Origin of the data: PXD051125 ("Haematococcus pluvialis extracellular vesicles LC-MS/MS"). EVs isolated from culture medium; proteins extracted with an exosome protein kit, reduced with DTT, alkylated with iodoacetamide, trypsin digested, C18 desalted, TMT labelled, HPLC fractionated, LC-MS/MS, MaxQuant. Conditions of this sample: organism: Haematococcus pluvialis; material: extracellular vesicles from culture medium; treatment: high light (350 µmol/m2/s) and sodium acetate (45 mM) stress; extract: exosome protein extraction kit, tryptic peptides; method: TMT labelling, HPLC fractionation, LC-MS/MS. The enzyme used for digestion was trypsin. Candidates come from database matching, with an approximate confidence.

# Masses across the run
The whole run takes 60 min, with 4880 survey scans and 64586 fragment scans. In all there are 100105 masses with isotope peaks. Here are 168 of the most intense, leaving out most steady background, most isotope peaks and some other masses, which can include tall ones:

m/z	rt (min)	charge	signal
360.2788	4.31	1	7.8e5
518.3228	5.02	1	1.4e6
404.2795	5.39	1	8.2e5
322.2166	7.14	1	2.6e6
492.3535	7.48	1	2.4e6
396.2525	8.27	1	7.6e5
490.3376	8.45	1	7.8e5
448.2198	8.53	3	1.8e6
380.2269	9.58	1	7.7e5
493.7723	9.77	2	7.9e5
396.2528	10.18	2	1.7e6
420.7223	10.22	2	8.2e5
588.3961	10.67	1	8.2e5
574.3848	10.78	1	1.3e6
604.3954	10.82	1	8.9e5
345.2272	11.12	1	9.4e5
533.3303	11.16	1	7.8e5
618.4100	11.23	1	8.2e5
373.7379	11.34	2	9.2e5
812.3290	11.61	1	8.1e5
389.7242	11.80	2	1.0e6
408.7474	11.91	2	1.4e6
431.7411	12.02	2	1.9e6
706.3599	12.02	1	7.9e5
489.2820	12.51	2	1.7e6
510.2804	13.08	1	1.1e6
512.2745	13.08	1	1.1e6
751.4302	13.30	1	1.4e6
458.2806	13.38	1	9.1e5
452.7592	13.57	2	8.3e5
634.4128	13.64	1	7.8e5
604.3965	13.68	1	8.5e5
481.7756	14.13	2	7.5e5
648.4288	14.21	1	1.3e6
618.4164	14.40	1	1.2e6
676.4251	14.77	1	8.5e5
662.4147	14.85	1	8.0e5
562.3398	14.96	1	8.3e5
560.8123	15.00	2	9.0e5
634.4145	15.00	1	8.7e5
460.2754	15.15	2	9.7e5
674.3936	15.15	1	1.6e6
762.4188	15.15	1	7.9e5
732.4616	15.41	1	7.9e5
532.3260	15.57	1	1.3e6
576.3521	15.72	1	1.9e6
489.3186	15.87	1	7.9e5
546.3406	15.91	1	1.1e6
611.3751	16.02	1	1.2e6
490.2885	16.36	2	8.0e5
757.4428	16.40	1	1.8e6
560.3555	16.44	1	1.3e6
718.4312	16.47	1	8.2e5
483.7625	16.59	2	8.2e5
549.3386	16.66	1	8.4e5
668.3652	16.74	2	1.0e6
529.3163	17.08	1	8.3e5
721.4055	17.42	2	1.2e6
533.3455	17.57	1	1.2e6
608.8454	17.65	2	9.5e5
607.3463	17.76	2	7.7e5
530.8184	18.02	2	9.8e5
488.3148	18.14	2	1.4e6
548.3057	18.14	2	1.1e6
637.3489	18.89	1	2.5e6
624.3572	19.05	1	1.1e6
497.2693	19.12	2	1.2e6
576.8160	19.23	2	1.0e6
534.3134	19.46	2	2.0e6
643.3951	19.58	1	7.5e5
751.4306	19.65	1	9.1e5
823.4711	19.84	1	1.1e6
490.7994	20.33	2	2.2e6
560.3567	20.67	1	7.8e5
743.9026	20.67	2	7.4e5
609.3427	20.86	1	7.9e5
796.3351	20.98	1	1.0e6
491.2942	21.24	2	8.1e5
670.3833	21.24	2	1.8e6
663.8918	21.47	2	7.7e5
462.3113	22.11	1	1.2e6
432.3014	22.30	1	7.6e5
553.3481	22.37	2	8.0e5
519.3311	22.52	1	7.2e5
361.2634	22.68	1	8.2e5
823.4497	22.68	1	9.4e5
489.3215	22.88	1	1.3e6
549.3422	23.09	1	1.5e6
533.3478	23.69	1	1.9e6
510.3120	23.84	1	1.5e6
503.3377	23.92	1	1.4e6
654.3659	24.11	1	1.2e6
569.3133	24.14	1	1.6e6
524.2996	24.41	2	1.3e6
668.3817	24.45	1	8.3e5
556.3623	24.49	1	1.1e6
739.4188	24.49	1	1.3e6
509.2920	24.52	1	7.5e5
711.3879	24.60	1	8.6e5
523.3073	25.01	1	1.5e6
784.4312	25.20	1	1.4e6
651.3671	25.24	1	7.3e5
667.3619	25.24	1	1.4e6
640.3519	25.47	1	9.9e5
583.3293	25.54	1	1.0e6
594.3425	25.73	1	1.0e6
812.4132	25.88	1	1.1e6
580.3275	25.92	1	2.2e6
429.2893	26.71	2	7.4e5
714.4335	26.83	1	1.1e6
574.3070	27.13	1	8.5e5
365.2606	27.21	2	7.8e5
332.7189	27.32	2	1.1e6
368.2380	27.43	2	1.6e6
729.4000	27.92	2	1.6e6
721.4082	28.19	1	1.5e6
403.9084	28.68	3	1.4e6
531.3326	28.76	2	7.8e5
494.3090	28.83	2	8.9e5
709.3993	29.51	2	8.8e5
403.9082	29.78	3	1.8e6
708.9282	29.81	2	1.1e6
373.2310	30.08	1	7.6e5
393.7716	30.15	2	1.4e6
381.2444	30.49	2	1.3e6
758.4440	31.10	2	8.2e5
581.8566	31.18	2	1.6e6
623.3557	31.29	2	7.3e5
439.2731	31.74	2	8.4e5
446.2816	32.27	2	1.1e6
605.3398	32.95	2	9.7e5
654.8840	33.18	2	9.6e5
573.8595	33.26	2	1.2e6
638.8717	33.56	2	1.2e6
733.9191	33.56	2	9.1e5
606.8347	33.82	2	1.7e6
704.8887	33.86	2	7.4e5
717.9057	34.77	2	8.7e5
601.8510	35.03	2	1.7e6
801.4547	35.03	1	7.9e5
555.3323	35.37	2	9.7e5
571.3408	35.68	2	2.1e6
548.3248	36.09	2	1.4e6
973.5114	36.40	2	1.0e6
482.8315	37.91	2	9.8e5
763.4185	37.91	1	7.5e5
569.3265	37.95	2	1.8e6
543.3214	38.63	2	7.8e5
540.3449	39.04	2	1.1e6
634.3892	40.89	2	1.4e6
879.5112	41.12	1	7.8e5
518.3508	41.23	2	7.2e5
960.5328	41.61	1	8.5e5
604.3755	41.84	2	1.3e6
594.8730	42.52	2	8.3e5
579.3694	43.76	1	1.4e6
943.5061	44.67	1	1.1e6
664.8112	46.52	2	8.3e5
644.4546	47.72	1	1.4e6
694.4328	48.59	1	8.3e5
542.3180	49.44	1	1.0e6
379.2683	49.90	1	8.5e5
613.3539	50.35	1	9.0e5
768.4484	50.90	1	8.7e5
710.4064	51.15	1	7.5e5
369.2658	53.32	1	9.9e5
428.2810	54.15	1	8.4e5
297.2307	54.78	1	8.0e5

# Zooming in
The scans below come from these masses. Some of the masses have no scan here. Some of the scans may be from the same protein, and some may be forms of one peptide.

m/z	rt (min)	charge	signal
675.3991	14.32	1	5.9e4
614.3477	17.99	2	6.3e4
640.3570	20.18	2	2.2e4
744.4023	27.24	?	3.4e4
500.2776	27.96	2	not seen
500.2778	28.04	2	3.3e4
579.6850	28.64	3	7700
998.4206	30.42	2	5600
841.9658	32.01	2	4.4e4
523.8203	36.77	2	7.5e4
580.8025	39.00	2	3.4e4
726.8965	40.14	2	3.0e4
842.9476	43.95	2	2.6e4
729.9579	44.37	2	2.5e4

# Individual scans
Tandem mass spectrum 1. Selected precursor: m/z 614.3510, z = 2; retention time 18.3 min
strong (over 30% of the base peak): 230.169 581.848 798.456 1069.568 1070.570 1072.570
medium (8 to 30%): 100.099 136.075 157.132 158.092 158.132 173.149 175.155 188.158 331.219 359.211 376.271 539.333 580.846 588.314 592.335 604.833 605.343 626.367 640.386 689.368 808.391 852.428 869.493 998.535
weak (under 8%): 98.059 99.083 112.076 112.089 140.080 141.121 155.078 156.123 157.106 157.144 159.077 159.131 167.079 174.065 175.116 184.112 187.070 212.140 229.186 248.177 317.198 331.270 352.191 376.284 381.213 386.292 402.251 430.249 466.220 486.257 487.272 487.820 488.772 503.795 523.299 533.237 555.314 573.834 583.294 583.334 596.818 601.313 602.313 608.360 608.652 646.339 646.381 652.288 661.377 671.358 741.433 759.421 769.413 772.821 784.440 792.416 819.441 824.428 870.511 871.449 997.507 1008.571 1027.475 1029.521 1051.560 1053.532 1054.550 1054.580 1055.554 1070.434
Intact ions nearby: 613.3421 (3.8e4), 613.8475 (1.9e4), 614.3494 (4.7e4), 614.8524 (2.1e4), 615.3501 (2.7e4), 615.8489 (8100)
Hits:
1) [TMT6plex]-EAGTTYK[TMT6plex] | 99%
From: DNA-directed RNA polymerase (HaLaN_12931, A0A699Z1T4, Haematococcus lacustris)
Annotation:
m/z 136.075: Imm-Y
m/z 230.169: tag ion
m/z 331.219: a1
m/z 359.211: b1
m/z 376.271: y1
m/z 402.251: a2
m/z 430.249: b2
m/z 487.272: b3
m/z 539.333: y2
m/z 588.314: b4
m/z 605.343: parent-H2O++
m/z 640.386: y3
m/z 671.358: b5-H2O
m/z 689.368: b5
m/z 741.433: y4
m/z 798.456: y5
m/z 824.428: a6
m/z 852.428: b6
m/z 869.493: y6

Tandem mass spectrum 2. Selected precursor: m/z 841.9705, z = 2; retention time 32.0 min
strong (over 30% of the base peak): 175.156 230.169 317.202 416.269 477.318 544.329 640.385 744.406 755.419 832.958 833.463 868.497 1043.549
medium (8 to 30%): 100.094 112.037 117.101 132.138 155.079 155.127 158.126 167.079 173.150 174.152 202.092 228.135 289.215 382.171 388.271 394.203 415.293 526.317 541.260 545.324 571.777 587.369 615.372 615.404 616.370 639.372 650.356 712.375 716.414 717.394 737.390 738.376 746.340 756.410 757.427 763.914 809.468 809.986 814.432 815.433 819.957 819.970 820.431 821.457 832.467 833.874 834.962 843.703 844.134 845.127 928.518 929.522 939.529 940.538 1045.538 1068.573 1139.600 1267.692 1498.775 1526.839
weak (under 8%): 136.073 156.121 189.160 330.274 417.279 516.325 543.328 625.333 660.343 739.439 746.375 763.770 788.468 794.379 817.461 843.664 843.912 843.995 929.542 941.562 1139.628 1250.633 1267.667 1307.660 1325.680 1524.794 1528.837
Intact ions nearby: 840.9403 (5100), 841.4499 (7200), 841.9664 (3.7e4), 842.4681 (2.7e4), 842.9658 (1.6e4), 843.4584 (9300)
Hits:
1) [TMT6plex]-SVQAEAIDYTK[TMT6plex] | 99%
From: Sulfated glycoprotein 1 (HaLaN_16822, A0A699ZLW3, Haematococcus lacustris)
Annotation:
m/z 136.073: Imm-Y
m/z 228.135: internal VQ
m/z 230.169: tag ion
m/z 317.202: b1
m/z 388.271: a2
m/z 416.269: b2
m/z 477.318: y2
m/z 516.325: a3
m/z 526.317: b3-H2O
m/z 544.329: b3
m/z 587.369: a4
m/z 615.372: b4
m/z 625.333: y9-H2O++
m/z 640.385: y3
m/z 716.414: a5
m/z 737.390: y4-H2O
m/z 738.376: y4-NH3
m/z 744.406: b5
m/z 755.419: y4
m/z 815.433: b6
m/z 832.958: parent-H2O++
m/z 833.463: parent-NH3++
m/z 868.497: y5
m/z 928.518: b7
m/z 939.529: y6
m/z 940.538: y6 iso1
m/z 1043.549: b8
m/z 1068.573: y7
m/z 1139.628: y8
m/z 1250.633: y9-NH3
m/z 1267.667: y9
m/z 1307.660: b10

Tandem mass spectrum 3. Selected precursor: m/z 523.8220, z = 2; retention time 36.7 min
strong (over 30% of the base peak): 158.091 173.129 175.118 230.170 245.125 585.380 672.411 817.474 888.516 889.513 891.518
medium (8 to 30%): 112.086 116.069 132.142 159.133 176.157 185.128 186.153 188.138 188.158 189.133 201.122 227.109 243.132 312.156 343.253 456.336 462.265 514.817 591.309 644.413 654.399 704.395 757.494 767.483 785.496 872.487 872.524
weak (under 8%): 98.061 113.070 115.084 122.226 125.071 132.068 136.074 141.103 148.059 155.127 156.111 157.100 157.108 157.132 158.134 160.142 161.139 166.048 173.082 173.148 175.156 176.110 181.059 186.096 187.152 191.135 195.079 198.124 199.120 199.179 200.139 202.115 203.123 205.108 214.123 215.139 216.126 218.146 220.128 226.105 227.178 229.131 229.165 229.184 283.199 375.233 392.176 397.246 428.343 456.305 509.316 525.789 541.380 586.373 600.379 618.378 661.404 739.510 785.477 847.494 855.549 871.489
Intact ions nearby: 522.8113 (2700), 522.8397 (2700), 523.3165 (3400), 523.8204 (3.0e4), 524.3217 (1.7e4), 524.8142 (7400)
Hits:
1) [TMT6plex]-LLESISR | 80%
2) something unlisted | 20%
From: Uncharacterized protein (HaLaN_19785, A0A699ZUA0, Haematococcus lacustris), if the peptide is right
Annotation:
m/z 112.086: Imm-R-NH3
m/z 157.108: y1-H2O
m/z 158.091: y1-NH3
m/z 175.118: y1
m/z 230.170: tag ion
m/z 245.125: y2-NH3
m/z 343.253: b1
m/z 375.233: y3
m/z 428.343: a2
m/z 456.336: b2
m/z 462.265: y4
m/z 514.817: parent-H2O++
m/z 585.380: b3
m/z 591.309: y5
m/z 644.413: a4
m/z 654.399: b4-H2O
m/z 672.411: b4
m/z 704.395: y6
m/z 757.494: a5
m/z 767.483: b5-H2O
m/z 785.496: b5
m/z 872.524: b6

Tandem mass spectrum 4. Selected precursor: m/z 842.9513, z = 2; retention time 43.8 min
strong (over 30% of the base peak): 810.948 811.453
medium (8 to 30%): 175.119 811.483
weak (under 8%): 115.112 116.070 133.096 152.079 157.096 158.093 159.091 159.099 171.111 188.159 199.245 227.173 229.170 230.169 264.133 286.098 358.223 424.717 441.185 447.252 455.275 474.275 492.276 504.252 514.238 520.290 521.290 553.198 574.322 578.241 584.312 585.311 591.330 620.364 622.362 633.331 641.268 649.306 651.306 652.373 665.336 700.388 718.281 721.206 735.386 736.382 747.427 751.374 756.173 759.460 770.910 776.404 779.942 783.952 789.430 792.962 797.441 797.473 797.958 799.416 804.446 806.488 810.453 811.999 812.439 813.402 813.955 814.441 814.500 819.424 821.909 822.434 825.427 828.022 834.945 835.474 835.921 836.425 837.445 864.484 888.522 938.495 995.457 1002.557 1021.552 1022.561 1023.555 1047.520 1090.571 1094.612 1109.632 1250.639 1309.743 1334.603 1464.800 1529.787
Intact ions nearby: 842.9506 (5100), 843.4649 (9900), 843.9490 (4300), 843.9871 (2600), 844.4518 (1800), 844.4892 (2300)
Hits:
1) [TMT6plex]-QYVDTLAPM[Oxidation]VFR | 90%
From: Sulfated glycoprotein 1 (HaLaN_16822, A0A699ZLW3, Haematococcus lacustris)
Annotation:
m/z 158.093: y1-NH3
m/z 175.119: y1
m/z 230.169: tag ion
m/z 358.223: b1
m/z 521.290: b2
m/z 620.364: b3
m/z 665.336: y5
m/z 735.386: b4
m/z 736.382: y6
m/z 810.948: parent-CH4SO++
m/z 811.453: parent-CH4SO++ iso1
m/z 819.424: b5-NH3
m/z 836.425: b5
m/z 1002.557: b7-H2O
m/z 1047.520: y9-H2O

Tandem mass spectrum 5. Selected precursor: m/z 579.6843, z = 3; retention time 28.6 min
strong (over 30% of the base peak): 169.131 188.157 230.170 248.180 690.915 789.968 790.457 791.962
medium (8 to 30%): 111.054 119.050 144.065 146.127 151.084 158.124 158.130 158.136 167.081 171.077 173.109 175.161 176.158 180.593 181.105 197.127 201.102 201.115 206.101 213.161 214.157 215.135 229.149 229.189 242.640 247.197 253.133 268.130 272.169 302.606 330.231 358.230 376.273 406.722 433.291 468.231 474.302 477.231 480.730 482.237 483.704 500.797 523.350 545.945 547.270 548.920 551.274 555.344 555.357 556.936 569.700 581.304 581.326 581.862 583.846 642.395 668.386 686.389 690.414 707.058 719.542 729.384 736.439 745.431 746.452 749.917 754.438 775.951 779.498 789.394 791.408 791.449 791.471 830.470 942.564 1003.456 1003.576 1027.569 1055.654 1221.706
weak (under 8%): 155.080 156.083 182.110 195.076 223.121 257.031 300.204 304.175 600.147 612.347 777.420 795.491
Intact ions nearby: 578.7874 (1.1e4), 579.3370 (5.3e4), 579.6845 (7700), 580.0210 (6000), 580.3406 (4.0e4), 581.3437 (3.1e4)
Hits: no reliable match

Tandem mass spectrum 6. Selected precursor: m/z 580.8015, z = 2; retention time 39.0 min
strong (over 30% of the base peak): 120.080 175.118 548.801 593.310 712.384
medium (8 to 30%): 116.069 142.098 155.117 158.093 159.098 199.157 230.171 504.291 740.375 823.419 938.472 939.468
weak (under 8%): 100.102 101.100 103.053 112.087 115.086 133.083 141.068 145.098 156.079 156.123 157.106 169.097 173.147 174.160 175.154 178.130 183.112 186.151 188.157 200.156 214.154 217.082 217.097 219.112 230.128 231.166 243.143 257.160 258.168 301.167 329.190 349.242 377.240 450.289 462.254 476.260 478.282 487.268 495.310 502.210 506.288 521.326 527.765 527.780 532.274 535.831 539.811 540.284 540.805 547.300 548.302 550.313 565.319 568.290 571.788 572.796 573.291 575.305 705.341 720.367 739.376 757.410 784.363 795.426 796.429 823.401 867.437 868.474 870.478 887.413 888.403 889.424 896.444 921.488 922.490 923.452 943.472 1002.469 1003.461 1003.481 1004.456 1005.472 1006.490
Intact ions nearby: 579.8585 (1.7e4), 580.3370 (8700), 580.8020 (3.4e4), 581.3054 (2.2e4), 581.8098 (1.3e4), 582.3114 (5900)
Hits:
1) [TMT6plex]-FTDFM[Oxidation]VR | 98%
From: glycine--tRNA ligase (HaLaN_21449, A0A699ZZB0, Haematococcus lacustris)
Annotation:
m/z 112.087: Imm-R-NH3
m/z 120.080: Imm-F
m/z 157.106: y1-H2O
m/z 158.093: y1-NH3
m/z 175.118: y1
m/z 230.171: tag ion
m/z 257.160: y2-NH3
m/z 349.242: a1
m/z 377.240: b1
m/z 450.289: a2
m/z 478.282: b2
m/z 504.291: y4-CH4SO
m/z 548.801: parent-CH4SO++
m/z 565.319: a3
m/z 568.290: y4
m/z 571.788: parent-H2O++
m/z 575.305: b3-H2O
m/z 593.310: b3
m/z 712.384: a4
m/z 720.367: y6-CH4SO
m/z 740.375: b4
m/z 784.363: y6
m/z 823.419: b5-CH4SO
m/z 887.413: b5

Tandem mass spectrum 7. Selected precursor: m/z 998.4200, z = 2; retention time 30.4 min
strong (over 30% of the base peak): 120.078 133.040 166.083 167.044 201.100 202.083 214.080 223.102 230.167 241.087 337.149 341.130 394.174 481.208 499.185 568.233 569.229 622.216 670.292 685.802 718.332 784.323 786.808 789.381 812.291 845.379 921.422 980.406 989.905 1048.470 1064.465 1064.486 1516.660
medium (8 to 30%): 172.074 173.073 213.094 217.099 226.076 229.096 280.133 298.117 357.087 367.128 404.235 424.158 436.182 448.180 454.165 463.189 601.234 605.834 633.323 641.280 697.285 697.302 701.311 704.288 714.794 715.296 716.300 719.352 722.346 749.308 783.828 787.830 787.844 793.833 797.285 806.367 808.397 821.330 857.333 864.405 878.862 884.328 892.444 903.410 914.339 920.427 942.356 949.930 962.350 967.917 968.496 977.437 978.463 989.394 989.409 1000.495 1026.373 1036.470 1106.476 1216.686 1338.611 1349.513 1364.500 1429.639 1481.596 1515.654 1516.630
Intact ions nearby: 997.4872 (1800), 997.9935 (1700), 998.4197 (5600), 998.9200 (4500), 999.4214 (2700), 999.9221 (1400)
Hits: none found

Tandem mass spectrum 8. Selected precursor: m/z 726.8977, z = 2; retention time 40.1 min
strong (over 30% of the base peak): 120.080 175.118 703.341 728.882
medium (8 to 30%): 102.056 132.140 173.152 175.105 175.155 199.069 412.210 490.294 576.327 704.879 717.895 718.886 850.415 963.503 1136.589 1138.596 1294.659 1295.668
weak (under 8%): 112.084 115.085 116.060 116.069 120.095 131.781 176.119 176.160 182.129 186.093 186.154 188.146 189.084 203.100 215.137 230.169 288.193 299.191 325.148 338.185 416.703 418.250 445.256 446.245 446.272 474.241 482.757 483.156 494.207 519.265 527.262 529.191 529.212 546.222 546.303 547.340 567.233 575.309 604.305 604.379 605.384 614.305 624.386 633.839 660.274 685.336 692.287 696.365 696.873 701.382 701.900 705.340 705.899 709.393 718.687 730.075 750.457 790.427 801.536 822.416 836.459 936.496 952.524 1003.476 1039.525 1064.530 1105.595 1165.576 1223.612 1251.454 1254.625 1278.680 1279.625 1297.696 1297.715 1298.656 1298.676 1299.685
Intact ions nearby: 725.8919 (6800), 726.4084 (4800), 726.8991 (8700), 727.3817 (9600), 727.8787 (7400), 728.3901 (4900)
Hits:
1) [TMT6plex]-SEQEFLTTLR | 99%
From: Glycosyltransferase (HaLaN_20672, A0A699ZLK2, Haematococcus lacustris)
Annotation:
m/z 102.056: Imm-E
m/z 120.080: Imm-F
m/z 175.118: y1
m/z 176.119: y1 iso1
m/z 230.169: tag ion
m/z 418.250: a2
m/z 446.245: b2
m/z 490.294: y4
m/z 546.303: a3
m/z 685.336: b4-H2O
m/z 703.341: b4
m/z 717.895: parent-H2O++
m/z 750.457: y6
m/z 822.416: a5
m/z 850.415: b5
m/z 963.503: b6
m/z 1064.530: b7
m/z 1136.589: y9
m/z 1165.576: b8
m/z 1278.680: b9

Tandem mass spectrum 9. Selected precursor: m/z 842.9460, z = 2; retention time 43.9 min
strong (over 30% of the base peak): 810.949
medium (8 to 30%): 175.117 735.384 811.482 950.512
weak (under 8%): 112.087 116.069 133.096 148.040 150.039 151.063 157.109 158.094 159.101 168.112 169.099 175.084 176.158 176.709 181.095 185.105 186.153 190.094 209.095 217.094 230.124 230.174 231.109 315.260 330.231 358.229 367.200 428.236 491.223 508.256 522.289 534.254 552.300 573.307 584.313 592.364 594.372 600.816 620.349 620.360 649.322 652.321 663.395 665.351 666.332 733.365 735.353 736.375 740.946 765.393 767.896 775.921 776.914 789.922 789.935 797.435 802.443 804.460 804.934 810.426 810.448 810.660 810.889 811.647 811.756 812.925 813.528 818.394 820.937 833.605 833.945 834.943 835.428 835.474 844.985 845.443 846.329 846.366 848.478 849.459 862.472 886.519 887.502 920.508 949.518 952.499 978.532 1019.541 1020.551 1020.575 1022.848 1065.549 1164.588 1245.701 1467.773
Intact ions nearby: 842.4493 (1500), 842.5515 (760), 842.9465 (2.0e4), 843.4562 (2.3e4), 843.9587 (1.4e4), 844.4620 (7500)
Same precursor as scan 4 and at about the same time. Shared peaks include scan 4's b1, b3, b4, y1, y5 and y6.
Hits:
1) [TMT6plex]-QYVDTLAPM[Oxidation]VFR | 99%
From: Sulfated glycoprotein 1 (HaLaN_16822, A0A699ZLW3, Haematococcus lacustris)
Annotation:
m/z 112.087: Imm-R-NH3
m/z 157.109: y1-H2O
m/z 158.094: y1-NH3
m/z 175.117: y1
m/z 330.231: a1
m/z 358.229: b1
m/z 592.364: a3
m/z 620.360: b3
m/z 665.351: y5
m/z 735.384: b4
m/z 736.375: y6
m/z 810.949: parent-CH4SO++
m/z 833.945: parent-H2O++
m/z 849.459: y7
m/z 949.518: b6
m/z 950.512: y8
m/z 1020.551: b7
m/z 1065.549: y9
m/z 1164.588: y10

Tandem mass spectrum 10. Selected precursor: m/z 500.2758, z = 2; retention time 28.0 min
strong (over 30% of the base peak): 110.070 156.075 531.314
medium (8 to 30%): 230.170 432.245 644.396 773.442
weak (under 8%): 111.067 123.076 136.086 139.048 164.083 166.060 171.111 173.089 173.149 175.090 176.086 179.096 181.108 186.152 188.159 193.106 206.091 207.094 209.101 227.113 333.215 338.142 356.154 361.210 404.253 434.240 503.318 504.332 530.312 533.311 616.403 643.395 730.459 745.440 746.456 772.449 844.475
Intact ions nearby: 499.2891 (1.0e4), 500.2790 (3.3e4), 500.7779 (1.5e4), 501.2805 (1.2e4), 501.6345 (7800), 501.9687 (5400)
Hits:
1) [TMT6plex]-MAVIEAH | 99%
From: Sulfated glycoprotein 1 (HaLaN_16822, A0A699ZLW3, Haematococcus lacustris)
Annotation:
m/z 110.070: Imm-H
m/z 156.075: y1
m/z 171.111: internal AV
m/z 209.101: y2-H2O
m/z 227.113: y2
m/z 230.170: tag ion
m/z 333.215: a1
m/z 338.142: y3-H2O
m/z 356.154: y3
m/z 361.210: b1
m/z 404.253: a2
m/z 432.245: b2
m/z 503.318: a3
m/z 531.314: b3
m/z 616.403: a4
m/z 644.396: b4
m/z 745.440: a5
m/z 773.442: b5
m/z 844.475: b6

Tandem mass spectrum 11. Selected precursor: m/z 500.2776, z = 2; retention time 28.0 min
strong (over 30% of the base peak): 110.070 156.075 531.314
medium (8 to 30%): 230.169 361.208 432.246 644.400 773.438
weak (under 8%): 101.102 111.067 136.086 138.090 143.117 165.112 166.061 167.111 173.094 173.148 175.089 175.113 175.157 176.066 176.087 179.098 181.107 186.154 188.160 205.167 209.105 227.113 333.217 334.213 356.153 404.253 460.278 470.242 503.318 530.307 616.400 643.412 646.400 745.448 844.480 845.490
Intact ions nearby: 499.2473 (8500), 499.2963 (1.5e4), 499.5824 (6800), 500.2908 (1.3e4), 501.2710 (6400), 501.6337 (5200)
The same precursor as scan 10 and at about the same time. Recurring here: that scan's b2, b3, b4, b5, b6, y1, y2 and y3.
Hits:
1) [TMT6plex]-MAVIEAH | 98%
From: Sulfated glycoprotein 1 (HaLaN_16822, A0A699ZLW3, Haematococcus lacustris)
Annotation:
m/z 110.070: Imm-H
m/z 156.075: y1
m/z 209.105: y2-H2O
m/z 227.113: y2
m/z 230.169: tag ion
m/z 333.217: a1
m/z 356.153: y3
m/z 361.208: b1
m/z 404.253: a2
m/z 432.246: b2
m/z 503.318: a3
m/z 531.314: b3
m/z 616.400: a4
m/z 644.400: b4
m/z 745.448: a5
m/z 773.438: b5
m/z 844.480: b6

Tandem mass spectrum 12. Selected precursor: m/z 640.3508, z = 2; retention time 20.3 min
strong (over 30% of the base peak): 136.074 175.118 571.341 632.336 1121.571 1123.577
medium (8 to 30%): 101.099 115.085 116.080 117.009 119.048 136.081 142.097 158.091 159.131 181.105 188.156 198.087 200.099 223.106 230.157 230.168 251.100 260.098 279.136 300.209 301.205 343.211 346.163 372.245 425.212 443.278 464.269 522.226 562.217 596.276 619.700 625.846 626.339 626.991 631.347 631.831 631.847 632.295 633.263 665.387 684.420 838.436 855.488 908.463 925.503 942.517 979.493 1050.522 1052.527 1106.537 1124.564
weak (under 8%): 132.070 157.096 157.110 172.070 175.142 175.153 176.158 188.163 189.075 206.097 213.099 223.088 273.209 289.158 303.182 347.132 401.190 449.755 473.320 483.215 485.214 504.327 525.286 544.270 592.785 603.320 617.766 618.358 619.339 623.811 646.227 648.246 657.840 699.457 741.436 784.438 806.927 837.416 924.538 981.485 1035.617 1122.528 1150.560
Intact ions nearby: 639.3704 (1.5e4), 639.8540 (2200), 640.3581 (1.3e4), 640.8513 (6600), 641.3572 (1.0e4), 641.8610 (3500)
Hits:
1) [TMT6plex]-AAAQIGNSYR | 99%
From: glycine--tRNA ligase (HaLaN_21449, A0A699ZZB0, Haematococcus lacustris)
Annotation:
m/z 136.074: Imm-Y
m/z 158.091: y1-NH3
m/z 175.118: y1
m/z 230.168: tag ion
m/z 273.209: a1
m/z 301.205: b1
m/z 372.245: b2
m/z 425.212: y3
m/z 443.278: b3
m/z 522.226: y4-NH3
m/z 571.341: b4
m/z 596.276: y5
m/z 631.347: parent-H2O++
m/z 631.831: parent-NH3++
m/z 684.420: b5
m/z 741.436: b6
m/z 837.416: y7
m/z 855.488: b7
m/z 908.463: y8
m/z 925.503: b8-NH3
m/z 942.517: b8
m/z 979.493: y9

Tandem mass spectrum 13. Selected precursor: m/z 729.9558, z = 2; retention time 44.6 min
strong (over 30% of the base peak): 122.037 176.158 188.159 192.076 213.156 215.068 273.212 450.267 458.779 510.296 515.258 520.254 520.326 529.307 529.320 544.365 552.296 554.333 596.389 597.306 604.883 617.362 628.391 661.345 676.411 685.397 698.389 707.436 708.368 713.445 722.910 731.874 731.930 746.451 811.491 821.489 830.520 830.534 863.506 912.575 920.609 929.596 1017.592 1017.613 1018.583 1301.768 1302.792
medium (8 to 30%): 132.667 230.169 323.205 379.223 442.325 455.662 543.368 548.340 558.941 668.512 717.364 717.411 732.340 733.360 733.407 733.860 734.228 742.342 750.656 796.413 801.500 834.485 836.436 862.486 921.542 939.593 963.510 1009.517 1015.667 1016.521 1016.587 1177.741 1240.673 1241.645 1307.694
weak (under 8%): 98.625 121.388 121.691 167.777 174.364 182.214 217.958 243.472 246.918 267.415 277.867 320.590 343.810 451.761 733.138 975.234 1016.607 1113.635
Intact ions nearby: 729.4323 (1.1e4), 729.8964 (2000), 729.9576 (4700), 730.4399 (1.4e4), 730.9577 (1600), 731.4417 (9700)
Hits: none found

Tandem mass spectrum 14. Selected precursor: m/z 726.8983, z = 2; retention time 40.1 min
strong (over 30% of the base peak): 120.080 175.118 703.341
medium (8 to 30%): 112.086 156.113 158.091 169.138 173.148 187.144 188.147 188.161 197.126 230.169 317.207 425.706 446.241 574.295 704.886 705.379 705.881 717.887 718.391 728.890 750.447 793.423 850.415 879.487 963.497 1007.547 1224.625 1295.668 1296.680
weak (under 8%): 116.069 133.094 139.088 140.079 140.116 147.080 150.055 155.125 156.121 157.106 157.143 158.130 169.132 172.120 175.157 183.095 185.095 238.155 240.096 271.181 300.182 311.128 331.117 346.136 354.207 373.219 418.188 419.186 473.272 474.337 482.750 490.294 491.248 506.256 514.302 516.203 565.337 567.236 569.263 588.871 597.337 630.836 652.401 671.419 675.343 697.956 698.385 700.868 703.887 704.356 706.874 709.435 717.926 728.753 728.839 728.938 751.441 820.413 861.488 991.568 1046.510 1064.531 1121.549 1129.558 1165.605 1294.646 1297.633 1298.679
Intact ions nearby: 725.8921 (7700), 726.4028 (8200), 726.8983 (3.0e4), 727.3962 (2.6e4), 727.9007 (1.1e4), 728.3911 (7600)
Same precursor as scan 8 and at about the same time. Shared peaks include that scan's b2, b4, b5, b6, b7, y1, y4 and y6.
Hits:
1) [TMT6plex]-SEQEFLTTLR | 99%
From: Glycosyltransferase (HaLaN_20672, A0A699ZLK2, Haematococcus lacustris)
Annotation:
m/z 112.086: Imm-R-NH3
m/z 120.080: Imm-F
m/z 157.106: y1-H2O
m/z 158.091: y1-NH3
m/z 175.118: y1
m/z 230.169: tag ion
m/z 271.181: y2-NH3
m/z 317.207: b1
m/z 446.241: b2
m/z 473.272: y4-NH3
m/z 490.294: y4
m/z 491.248: internal EFLT
m/z 574.295: b3
m/z 675.343: a4
m/z 703.341: b4
m/z 717.887: parent-H2O++
m/z 718.391: parent-NH3++
m/z 750.447: y6
m/z 850.415: b5
m/z 861.488: y7-H2O
m/z 879.487: y7
m/z 963.497: b6
m/z 1007.547: y8
m/z 1046.510: b7-H2O
m/z 1064.531: b7
m/z 1165.605: b8

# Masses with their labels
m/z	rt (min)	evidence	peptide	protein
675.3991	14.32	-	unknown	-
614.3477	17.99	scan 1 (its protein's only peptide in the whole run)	[TMT6plex]-EAGTTYK[TMT6plex]	DNA-directed RNA polymerase (A0A699Z1T4) (rests on one peptide)
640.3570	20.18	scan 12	[TMT6plex]-AAAQIGNSYR	glycine--tRNA ligase (A0A699ZZB0)
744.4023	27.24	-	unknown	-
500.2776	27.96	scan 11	[TMT6plex]-MAVIEAH	Sulfated glycoprotein 1 (A0A699ZLW3)
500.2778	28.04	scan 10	[TMT6plex]-MAVIEAH	Sulfated glycoprotein 1 (A0A699ZLW3)
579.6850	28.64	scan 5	unknown	-
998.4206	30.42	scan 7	unknown	-
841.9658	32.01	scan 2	[TMT6plex]-SVQAEAIDYTK[TMT6plex]	Sulfated glycoprotein 1 (A0A699ZLW3)
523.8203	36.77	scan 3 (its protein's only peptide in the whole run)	[TMT6plex]-LLESISR (uncertain)	Uncharacterized protein (A0A699ZUA0), if the peptide is right (rests on one peptide)
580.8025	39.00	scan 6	[TMT6plex]-FTDFM[Oxidation]VR	glycine--tRNA ligase (A0A699ZZB0)
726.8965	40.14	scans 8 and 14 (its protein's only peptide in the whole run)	[TMT6plex]-SEQEFLTTLR	Glycosyltransferase (A0A699ZLK2) (rests on one peptide)
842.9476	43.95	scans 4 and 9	[TMT6plex]-QYVDTLAPM[Oxidation]VFR	Sulfated glycoprotein 1 (A0A699ZLW3)
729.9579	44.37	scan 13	unknown	-

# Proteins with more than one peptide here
- Scans 2, 4, 9, 10 and 11: 3 peptides of Sulfated glycoprotein 1 (HaLaN_16822, A0A699ZLW3, Haematococcus lacustris). These scans cover residues 1-7, 14-24 and 39-50 of its 96 residues.
- Scans 6 and 12: 2 peptides of glycine--tRNA ligase (HaLaN_21449, A0A699ZZB0, Haematococcus lacustris). These scans cover residues 156-162 and 282-291 of its 414 residues.